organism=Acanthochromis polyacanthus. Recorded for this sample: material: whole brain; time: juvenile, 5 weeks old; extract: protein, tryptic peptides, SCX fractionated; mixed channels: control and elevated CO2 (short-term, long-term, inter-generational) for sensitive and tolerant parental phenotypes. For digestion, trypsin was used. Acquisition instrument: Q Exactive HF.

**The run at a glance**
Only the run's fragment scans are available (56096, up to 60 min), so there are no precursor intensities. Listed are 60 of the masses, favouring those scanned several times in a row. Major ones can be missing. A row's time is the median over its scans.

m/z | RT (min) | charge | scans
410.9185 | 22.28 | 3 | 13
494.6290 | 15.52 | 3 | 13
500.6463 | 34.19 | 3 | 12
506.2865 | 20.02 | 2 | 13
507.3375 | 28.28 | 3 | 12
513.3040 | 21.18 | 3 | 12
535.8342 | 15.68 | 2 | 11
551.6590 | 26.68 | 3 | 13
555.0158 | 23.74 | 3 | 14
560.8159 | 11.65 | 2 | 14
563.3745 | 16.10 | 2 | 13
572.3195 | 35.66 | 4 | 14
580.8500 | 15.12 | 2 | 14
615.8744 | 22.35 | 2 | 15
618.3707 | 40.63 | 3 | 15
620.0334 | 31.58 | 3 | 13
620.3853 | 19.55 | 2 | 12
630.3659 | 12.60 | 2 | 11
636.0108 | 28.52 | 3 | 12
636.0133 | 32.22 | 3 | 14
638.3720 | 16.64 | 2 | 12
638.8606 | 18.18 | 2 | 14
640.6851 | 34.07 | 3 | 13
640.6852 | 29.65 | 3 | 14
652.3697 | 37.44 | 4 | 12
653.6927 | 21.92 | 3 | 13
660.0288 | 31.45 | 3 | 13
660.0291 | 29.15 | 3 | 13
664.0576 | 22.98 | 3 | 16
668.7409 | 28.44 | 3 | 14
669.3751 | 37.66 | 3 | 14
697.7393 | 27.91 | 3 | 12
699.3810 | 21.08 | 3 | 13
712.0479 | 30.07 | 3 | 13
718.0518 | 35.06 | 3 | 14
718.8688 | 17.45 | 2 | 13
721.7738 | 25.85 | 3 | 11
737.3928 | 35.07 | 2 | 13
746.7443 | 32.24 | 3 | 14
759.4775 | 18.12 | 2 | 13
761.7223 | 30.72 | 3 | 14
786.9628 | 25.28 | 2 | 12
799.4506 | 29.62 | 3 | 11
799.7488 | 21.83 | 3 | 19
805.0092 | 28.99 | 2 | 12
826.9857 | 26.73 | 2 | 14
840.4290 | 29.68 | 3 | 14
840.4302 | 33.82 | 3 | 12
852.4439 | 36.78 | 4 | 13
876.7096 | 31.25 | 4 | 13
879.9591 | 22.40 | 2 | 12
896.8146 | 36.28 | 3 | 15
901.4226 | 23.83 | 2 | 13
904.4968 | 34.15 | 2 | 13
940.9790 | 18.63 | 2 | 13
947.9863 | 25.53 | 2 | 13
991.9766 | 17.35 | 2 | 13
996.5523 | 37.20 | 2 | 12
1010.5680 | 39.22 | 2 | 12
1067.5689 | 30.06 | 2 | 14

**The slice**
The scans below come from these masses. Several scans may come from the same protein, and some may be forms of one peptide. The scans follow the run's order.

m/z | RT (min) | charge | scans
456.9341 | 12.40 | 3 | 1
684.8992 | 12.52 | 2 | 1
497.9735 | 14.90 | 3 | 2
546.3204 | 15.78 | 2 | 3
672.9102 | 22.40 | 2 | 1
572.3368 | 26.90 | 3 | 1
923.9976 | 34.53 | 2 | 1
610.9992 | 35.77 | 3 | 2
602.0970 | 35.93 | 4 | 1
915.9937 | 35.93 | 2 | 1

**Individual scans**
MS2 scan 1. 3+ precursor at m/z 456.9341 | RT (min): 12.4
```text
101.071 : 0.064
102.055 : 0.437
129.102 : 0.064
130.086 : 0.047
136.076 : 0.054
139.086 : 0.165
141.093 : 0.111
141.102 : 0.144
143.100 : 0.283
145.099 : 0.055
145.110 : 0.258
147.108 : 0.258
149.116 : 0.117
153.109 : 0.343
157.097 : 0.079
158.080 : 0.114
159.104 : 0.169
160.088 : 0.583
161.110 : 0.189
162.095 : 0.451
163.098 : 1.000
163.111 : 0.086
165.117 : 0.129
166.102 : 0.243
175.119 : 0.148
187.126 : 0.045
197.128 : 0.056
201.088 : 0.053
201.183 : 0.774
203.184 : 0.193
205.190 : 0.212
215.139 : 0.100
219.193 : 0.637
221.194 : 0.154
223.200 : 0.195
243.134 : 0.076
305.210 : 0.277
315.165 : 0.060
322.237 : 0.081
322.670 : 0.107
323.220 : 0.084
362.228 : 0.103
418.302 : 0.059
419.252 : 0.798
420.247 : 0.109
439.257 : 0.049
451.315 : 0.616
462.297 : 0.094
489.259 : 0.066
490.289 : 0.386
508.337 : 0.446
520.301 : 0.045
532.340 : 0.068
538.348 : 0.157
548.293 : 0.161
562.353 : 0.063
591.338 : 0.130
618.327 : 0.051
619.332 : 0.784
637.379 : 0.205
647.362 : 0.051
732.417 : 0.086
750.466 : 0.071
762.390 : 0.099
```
Assigned peaks: 451.315 [y1]; 508.337 [y2]; 637.379 [y3]; 750.466 [y4]; 419.252 [b1]; 490.289 [b2]; 619.332 [b3]; 732.417 [b4]; 462.297 [a2]; 591.338 [a3]; 102.055 [imm E]; 305.210 [intact tag]
Best candidate: (+304.21)-NAEIEGK(+304.21) (99%)
From: Lysosome-associated membrane glycoprotein 5 (A0A3Q1FKC9)

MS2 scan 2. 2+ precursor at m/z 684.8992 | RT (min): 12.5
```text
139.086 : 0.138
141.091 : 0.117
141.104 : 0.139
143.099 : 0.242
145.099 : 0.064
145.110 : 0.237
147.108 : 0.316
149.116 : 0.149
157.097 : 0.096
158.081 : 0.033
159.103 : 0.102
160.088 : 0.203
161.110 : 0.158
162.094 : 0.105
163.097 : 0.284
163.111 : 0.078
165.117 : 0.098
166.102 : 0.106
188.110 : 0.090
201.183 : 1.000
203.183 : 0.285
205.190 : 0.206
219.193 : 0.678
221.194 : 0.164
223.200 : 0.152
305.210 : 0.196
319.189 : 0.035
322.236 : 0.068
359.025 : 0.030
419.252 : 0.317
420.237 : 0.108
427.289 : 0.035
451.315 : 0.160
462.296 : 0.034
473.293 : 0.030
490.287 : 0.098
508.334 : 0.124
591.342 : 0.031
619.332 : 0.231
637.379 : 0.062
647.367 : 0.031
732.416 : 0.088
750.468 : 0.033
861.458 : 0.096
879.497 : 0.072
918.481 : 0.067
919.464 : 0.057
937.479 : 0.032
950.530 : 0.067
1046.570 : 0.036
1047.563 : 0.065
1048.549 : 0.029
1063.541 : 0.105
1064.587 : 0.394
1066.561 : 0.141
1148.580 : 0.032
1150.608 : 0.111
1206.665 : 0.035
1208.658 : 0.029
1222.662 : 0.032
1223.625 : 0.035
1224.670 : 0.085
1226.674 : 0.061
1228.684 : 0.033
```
Same neutral mass as scan 1, in a different charge state and at about the same time. Recurring here: scan 1's b1, b2, b3, b4, y1, y2, y3 and y4.
Assigned peaks: 451.315 [y1]; 508.334 [y2]; 637.379 [y3]; 750.468 [y4]; 879.497 [y5]; 950.530 [y6]; 419.252 [b1]; 490.287 [b2]; 619.332 [b3]; 732.416 [b4]; 861.458 [b5]; 918.481 [b6]; 462.296 [a2]; 591.342 [a3]; 305.210 [intact tag]
Best candidate: (+304.21)-NAEIEGK(+304.21) (99%)
From: Lysosome-associated membrane glycoprotein 5 (A0A3Q1FKC9)

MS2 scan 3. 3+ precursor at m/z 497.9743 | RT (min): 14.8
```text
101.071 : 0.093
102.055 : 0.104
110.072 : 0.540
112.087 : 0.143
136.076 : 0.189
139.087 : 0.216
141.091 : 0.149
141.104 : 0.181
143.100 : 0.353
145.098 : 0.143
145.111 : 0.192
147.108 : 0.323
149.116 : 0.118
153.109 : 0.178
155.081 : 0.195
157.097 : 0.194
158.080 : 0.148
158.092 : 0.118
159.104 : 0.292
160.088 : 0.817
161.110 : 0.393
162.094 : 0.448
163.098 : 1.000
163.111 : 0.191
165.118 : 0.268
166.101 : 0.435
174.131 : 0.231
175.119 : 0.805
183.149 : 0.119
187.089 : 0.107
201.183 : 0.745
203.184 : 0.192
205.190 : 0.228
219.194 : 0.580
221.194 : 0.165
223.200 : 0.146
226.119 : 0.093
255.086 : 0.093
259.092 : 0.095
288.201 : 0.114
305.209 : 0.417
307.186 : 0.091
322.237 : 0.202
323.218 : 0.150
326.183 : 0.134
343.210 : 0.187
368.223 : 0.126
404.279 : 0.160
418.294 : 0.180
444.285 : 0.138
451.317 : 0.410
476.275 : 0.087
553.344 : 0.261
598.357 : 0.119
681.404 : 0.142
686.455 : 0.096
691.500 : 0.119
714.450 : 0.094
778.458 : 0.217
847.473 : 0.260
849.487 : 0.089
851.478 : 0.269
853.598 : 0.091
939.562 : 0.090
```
Assigned peaks: 175.119 [y1]; 343.210 [y3]; 553.344 [y5]; 681.404 [y7]; 778.458 [y8]; 714.450 [b4]; 939.562 [b7]; 158.092 [y1-NH3]; 326.183 [y3-NH3]; 598.357 [b3-NH3]; 112.087 [imm R-NH3]
Best candidate: (+304.21)-RPGVPGAPLPAR (90%)
From: Disco-interacting protein 2 homolog B-A-like (A0A3Q1HZ64)

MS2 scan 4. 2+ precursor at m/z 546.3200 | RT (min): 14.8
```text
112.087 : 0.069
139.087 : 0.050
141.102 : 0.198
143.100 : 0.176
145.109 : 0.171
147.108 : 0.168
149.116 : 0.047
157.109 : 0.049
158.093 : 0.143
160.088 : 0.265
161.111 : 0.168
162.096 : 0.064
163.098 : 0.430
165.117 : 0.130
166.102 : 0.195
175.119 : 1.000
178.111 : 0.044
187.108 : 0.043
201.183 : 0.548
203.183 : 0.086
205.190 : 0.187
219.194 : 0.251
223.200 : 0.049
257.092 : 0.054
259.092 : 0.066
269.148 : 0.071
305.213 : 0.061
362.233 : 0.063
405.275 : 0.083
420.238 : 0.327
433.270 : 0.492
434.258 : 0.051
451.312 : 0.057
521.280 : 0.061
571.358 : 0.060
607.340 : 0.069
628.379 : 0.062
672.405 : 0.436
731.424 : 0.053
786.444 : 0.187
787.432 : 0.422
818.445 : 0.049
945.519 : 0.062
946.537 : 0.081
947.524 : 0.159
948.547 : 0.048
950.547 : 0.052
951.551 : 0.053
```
Assigned peaks: 175.119 [y1]; 571.358 [y5]; 672.405 [y6]; 420.238 [b1]; 521.280 [b2]; 731.424 [b4]; 818.445 [b5]; 157.109 [y1-H2O]; 158.093 [y1-NH3]; 112.087 [imm R-NH3]; 305.213 [intact tag]
Best candidate: (+304.21)-DTPLSVR (98%)
From: Potassium inwardly rectifying channel subfamily J member 10 (A0A3Q1G9E1)

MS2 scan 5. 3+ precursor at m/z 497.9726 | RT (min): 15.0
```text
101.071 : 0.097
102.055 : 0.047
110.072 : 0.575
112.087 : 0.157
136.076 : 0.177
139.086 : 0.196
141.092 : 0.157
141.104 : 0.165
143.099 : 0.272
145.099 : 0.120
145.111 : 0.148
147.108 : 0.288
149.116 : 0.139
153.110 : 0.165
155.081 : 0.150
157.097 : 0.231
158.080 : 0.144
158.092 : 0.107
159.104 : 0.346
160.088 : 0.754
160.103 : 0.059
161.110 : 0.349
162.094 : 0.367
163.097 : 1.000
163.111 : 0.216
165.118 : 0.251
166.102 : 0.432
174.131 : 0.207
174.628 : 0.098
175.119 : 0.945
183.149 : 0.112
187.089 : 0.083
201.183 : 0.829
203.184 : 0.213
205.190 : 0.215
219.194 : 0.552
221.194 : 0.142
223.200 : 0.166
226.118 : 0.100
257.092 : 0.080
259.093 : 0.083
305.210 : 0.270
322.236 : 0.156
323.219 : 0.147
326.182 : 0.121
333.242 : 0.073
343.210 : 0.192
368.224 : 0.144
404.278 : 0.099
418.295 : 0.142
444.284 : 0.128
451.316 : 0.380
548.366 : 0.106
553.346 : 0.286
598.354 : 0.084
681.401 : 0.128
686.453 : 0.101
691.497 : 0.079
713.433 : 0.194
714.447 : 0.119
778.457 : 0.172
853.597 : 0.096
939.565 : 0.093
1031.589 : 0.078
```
Same precursor as scan 3 and at about the same time. Recurring here: scan 3's b4, b7, y1, y3, y5, y7 and y8.
Assigned peaks: 175.119 [y1]; 343.210 [y3]; 553.346 [y5]; 681.401 [y7]; 778.457 [y8]; 1031.589 [y11]; 714.447 [b4]; 939.565 [b7]; 158.092 [y1-NH3]; 326.182 [y3-NH3]; 598.354 [b3-NH3]; 112.087 [imm R-NH3]; 305.210 [intact tag]
Best candidate: (+304.21)-RPGVPGAPLPAR (99%)
From: Disco-interacting protein 2 homolog B-A-like (A0A3Q1HZ64)

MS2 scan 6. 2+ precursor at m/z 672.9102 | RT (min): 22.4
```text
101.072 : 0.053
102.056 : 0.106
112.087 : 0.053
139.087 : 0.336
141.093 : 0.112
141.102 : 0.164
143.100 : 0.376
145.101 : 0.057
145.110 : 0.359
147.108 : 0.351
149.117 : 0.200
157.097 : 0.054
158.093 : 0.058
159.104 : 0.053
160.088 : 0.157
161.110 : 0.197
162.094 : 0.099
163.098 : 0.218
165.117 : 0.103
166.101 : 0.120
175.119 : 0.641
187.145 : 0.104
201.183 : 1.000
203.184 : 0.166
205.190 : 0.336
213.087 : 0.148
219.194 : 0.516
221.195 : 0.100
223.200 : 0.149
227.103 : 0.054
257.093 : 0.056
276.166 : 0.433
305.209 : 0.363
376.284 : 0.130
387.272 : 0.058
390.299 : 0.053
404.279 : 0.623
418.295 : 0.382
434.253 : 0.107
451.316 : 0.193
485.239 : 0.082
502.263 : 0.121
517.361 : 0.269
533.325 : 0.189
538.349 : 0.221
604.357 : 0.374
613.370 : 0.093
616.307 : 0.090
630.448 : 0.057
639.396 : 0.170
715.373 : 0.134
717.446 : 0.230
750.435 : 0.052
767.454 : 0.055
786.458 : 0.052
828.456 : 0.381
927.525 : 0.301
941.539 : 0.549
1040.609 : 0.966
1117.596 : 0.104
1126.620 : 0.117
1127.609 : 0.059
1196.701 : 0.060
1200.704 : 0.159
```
Assigned peaks: 175.119 [y1]; 276.166 [y2]; 502.263 [y4]; 616.307 [y5]; 715.373 [y6]; 828.456 [y7]; 941.539 [y8]; 404.279 [b1]; 517.361 [b2]; 630.448 [b3]; 158.093 [y1-NH3]; 485.239 [y4-NH3]; 376.284 [a1]; 102.056 [imm E]; 112.087 [imm R-NH3]
Best candidate: (+304.21)-VIIVNPETR (99%)
From: Disco-interacting protein 2 homolog B-A-like (A0A3Q1HZ64)
Apparently also in the isolation window: (+304.21)-EVAISTETIQTSK(+304.21) (3+), giving 451.316 [y1]; 533.325 [b2]; 538.349 [y2]; 604.357 [b3]; 639.396 [y3]; 717.446 [b4]; 767.454 [y4]

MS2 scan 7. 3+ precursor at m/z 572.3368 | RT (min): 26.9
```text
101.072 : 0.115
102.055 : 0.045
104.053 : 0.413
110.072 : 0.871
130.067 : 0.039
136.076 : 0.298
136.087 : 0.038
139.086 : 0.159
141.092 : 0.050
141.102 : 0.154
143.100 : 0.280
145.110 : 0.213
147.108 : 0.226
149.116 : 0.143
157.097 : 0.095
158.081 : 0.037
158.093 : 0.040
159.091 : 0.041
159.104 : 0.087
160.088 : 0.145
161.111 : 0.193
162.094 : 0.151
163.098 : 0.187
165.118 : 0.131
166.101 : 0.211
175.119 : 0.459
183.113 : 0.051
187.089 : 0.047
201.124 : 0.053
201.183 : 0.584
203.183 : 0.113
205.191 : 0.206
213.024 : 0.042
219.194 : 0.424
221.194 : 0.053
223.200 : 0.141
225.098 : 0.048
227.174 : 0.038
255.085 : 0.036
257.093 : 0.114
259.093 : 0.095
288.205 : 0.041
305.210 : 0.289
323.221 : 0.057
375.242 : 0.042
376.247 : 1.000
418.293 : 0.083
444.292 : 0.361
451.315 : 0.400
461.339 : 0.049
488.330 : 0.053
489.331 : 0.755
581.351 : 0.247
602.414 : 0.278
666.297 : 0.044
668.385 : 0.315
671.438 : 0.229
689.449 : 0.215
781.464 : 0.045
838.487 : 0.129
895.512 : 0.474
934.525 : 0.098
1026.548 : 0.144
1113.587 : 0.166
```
Assigned peaks: 175.119 [y1]; 288.205 [y2]; 444.292 [y4]; 581.351 [y5]; 668.385 [y6]; 781.464 [y7]; 838.487 [y8]; 895.512 [y9]; 1026.548 [y10]; 1113.587 [y11]; 376.247 [b1]; 489.331 [b2]; 602.414 [b3]; 689.449 [b4]; 934.525 [b7]; 158.093 [y1-NH3]; 671.438 [b4-H2O]; 461.339 [a2]; 157.097 [GV internal]; 183.113 [LS-H2O internal]; 201.124 [LS internal]; 225.098 [SH internal]; 227.174 [IL internal]; 104.053 [imm M]; 110.072 [imm H]; 305.210 [intact tag]
Best candidate: (+304.21)-AILSMGGLSHGVIR (99%)
From: Disco-interacting protein 2 homolog B-A-like (A0A3Q1HZ64)

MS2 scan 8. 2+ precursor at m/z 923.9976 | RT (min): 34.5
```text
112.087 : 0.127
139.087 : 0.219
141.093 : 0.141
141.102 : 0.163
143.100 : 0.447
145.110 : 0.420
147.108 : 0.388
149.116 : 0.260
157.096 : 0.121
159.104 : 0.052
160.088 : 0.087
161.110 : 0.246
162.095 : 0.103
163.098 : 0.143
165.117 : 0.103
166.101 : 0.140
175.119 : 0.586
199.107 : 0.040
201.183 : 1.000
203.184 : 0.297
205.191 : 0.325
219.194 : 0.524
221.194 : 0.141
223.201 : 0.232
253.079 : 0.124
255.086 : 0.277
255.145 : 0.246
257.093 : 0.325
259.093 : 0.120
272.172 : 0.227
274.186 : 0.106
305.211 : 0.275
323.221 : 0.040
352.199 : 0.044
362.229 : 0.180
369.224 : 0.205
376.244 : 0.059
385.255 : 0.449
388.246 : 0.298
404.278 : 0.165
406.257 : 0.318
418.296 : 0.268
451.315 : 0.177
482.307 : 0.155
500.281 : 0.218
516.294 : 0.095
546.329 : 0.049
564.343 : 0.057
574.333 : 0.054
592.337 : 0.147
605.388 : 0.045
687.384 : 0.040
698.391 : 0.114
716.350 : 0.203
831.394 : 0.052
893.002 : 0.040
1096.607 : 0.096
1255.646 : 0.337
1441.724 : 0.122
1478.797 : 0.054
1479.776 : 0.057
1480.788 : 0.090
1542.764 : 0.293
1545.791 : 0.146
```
Assigned peaks: 175.119 [y1]; 272.172 [y2]; 385.255 [y3]; 500.281 [y4]; 716.350 [y6]; 831.394 [y7]; 1255.646 [y11]; 1441.724 [y12]; 406.257 [b1]; 592.337 [b2]; 255.145 [y2-NH3]; 574.333 [b2-H2O]; 564.343 [a2]; 112.087 [imm R-NH3]; 305.211 [intact tag]
Best candidate: (+304.21)-TWPTIIDTDDLPR (99%)
From: Disco-interacting protein 2 homolog B-A-like (A0A3Q1HZ64)

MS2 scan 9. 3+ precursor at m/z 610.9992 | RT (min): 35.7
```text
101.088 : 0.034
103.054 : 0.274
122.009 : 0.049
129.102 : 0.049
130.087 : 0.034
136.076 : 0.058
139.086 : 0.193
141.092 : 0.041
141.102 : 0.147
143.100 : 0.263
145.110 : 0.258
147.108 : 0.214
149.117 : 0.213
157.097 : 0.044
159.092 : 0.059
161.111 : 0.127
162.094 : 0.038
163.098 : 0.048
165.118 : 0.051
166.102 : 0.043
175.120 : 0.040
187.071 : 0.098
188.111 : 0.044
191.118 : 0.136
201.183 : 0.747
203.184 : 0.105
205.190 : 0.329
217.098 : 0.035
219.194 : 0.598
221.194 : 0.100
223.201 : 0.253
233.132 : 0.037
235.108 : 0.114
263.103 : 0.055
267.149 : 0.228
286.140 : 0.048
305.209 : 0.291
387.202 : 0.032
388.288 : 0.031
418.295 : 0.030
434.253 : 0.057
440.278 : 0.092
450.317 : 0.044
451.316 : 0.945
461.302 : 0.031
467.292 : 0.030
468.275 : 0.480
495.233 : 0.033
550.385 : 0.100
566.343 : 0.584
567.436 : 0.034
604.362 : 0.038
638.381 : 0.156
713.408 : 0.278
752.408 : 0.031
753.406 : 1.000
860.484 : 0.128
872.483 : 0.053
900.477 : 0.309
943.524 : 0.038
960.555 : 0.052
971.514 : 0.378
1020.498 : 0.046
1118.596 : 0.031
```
Assigned peaks: 451.316 [y1]; 566.343 [y2]; 713.408 [y3]; 860.484 [y4]; 468.275 [b1]; 638.381 [b3]; 753.406 [b4]; 900.477 [b5]; 971.514 [b6]; 1118.596 [b7]; 440.278 [a1]; 872.483 [a5]; 943.524 [a6]; 187.071 [AD internal]; 235.108 [DF-CO internal]; 263.103 [DF internal]; 286.140 [VAD internal]; 136.076 [imm Y]
Best candidate: (+304.21)-YVADFAFFDK(+304.21) (99%)
From: Potassium inwardly rectifying channel subfamily J member 10 (A0A3Q1G9E1)

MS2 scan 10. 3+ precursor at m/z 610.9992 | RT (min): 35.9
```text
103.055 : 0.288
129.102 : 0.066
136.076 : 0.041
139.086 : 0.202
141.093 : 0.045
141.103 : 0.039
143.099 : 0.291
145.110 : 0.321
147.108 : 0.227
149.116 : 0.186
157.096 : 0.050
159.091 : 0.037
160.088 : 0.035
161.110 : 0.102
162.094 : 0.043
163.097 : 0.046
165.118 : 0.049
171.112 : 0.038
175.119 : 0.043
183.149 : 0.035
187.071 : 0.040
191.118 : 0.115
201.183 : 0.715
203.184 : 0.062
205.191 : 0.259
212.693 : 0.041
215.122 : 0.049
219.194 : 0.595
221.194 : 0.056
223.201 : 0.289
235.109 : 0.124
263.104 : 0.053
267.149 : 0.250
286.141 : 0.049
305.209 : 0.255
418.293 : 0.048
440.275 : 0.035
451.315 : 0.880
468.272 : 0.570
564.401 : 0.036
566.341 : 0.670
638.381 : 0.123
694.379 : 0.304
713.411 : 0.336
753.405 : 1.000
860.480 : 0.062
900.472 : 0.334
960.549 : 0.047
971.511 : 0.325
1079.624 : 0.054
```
Same precursor as scan 9 and at about the same time. Shared peaks include that scan's b3, b4, b5, b6, y1, y2, y3 and y4.
Assigned peaks: 451.315 [y1]; 566.341 [y2]; 713.411 [y3]; 860.480 [y4]; 468.272 [b1]; 638.381 [b3]; 753.405 [b4]; 900.472 [b5]; 971.511 [b6]; 440.275 [a1]; 171.112 [VA internal]; 187.071 [AD internal]; 235.109 [DF-CO internal]; 263.104 [DF internal]; 286.141 [VAD internal]; 136.076 [imm Y]; 305.209 [intact tag]
Best candidate: (+304.21)-YVADFAFFDK(+304.21) (99%)
From: Potassium inwardly rectifying channel subfamily J member 10 (A0A3Q1G9E1)

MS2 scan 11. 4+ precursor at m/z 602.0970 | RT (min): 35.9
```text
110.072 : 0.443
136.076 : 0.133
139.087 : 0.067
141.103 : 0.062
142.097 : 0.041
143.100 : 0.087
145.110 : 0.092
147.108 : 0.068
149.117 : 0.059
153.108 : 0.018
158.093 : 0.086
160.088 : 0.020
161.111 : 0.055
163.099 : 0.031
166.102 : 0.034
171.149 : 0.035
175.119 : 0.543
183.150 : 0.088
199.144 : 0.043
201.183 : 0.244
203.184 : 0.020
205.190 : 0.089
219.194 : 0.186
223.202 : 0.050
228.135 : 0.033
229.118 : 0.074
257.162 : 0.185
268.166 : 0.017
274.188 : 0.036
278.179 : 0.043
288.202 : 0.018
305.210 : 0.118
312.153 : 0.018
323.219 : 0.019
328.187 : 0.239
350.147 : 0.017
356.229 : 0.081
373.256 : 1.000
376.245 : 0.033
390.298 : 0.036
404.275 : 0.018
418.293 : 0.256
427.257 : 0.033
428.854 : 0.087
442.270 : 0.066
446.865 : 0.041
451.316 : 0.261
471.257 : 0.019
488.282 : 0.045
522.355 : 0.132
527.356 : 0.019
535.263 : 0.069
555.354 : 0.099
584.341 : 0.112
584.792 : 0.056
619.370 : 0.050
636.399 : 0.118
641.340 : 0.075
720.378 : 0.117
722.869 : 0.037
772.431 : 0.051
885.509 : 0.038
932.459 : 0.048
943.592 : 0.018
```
Assigned peaks: 451.316 [y1]; 522.355 [y2]; 636.399 [y3]; 376.245 [b1]; 720.378 [b4]; 932.459 [b6]; 535.263 [b7++]; 584.792 [b8++]; 641.340 [b9++]; 722.869 [b10++]; 619.370 [y3-NH3]; 350.147 [PDH internal]; 110.072 [imm H]; 136.076 [imm Y]; 305.210 [intact tag]
Best candidate: (+304.21)-AQTDPDHVLYVLLNAK(+304.21) (99%)
From: Disco-interacting protein 2 homolog B-A-like (A0A3Q1HZ64)

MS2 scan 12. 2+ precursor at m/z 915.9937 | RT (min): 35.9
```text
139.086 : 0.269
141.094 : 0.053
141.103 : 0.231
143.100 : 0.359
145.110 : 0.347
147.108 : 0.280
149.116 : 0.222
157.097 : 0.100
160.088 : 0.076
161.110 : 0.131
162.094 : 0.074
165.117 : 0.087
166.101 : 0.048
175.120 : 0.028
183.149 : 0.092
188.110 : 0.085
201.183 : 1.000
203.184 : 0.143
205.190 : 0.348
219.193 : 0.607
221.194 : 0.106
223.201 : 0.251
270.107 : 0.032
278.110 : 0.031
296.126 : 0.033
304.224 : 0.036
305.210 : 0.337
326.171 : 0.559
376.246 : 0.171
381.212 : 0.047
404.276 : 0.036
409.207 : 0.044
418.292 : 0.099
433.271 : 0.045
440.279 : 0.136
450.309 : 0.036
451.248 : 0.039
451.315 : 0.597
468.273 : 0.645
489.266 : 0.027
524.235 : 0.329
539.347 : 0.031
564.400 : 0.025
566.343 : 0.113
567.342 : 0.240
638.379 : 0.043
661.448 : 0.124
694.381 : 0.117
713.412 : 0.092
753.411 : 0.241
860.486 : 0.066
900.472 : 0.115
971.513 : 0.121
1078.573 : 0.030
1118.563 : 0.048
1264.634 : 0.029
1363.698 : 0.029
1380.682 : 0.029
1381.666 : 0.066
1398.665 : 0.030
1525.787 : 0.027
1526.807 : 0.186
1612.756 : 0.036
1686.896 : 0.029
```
Same neutral mass as scan 9, at another charge and at about the same time. Shared peaks include that scan's b3, b4, b5, b6, y1, y2, y3 and y4.
Assigned peaks: 451.315 [y1]; 566.343 [y2]; 713.412 [y3]; 860.486 [y4]; 1078.573 [y6]; 1264.634 [y8]; 1363.698 [y9]; 468.273 [b1]; 567.342 [b2]; 638.379 [b3]; 753.411 [b4]; 900.472 [b5]; 971.513 [b6]; 1118.563 [b7]; 1380.682 [b9]; 440.279 [a1]; 539.347 [a2]; 305.210 [intact tag]
Best candidate: (+304.21)-YVADFAFFDK(+304.21) (99%)
From: Potassium inwardly rectifying channel subfamily J member 10 (A0A3Q1G9E1)

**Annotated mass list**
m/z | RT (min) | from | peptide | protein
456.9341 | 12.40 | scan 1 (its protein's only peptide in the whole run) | (+304.21)-NAEIEGK(+304.21) | Lysosome-associated membrane glycoprotein 5 (A0A3Q1FKC9) (rests on one peptide)
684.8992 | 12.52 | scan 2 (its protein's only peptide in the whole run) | (+304.21)-NAEIEGK(+304.21) | Lysosome-associated membrane glycoprotein 5 (A0A3Q1FKC9) (rests on one peptide)
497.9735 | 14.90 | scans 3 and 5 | (+304.21)-RPGVPGAPLPAR | Disco-interacting protein 2 homolog B-A-like (A0A3Q1HZ64)
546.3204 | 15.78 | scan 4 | (+304.21)-DTPLSVR | Potassium inwardly rectifying channel subfamily J member 10 (A0A3Q1G9E1)
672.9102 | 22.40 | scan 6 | (+304.21)-VIIVNPETR | Disco-interacting protein 2 homolog B-A-like (A0A3Q1HZ64)
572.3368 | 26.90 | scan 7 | (+304.21)-AILSMGGLSHGVIR | Disco-interacting protein 2 homolog B-A-like (A0A3Q1HZ64)
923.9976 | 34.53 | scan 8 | (+304.21)-TWPTIIDTDDLPR | Disco-interacting protein 2 homolog B-A-like (A0A3Q1HZ64)
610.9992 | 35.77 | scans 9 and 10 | (+304.21)-YVADFAFFDK(+304.21) | Potassium inwardly rectifying channel subfamily J member 10 (A0A3Q1G9E1)
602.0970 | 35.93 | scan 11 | (+304.21)-AQTDPDHVLYVLLNAK(+304.21) | Disco-interacting protein 2 homolog B-A-like (A0A3Q1HZ64)
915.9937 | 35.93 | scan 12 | (+304.21)-YVADFAFFDK(+304.21) | Potassium inwardly rectifying channel subfamily J member 10 (A0A3Q1G9E1)

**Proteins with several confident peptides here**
- Scans 3, 5, 6, 7, 8 and 11: 5 peptides of Disco-interacting protein 2 homolog B-A-like (A0A3Q1HZ64). These scans cover residues 675-700, 992-1007, 1119-1131 and 1367-1375 of its 1566 residues.
- Scans 4, 9, 10 and 12: 2 peptides of Potassium inwardly rectifying channel subfamily J member 10 (A0A3Q1G9E1). These scans cover residues 347-356 and 411-417 of its 421 residues.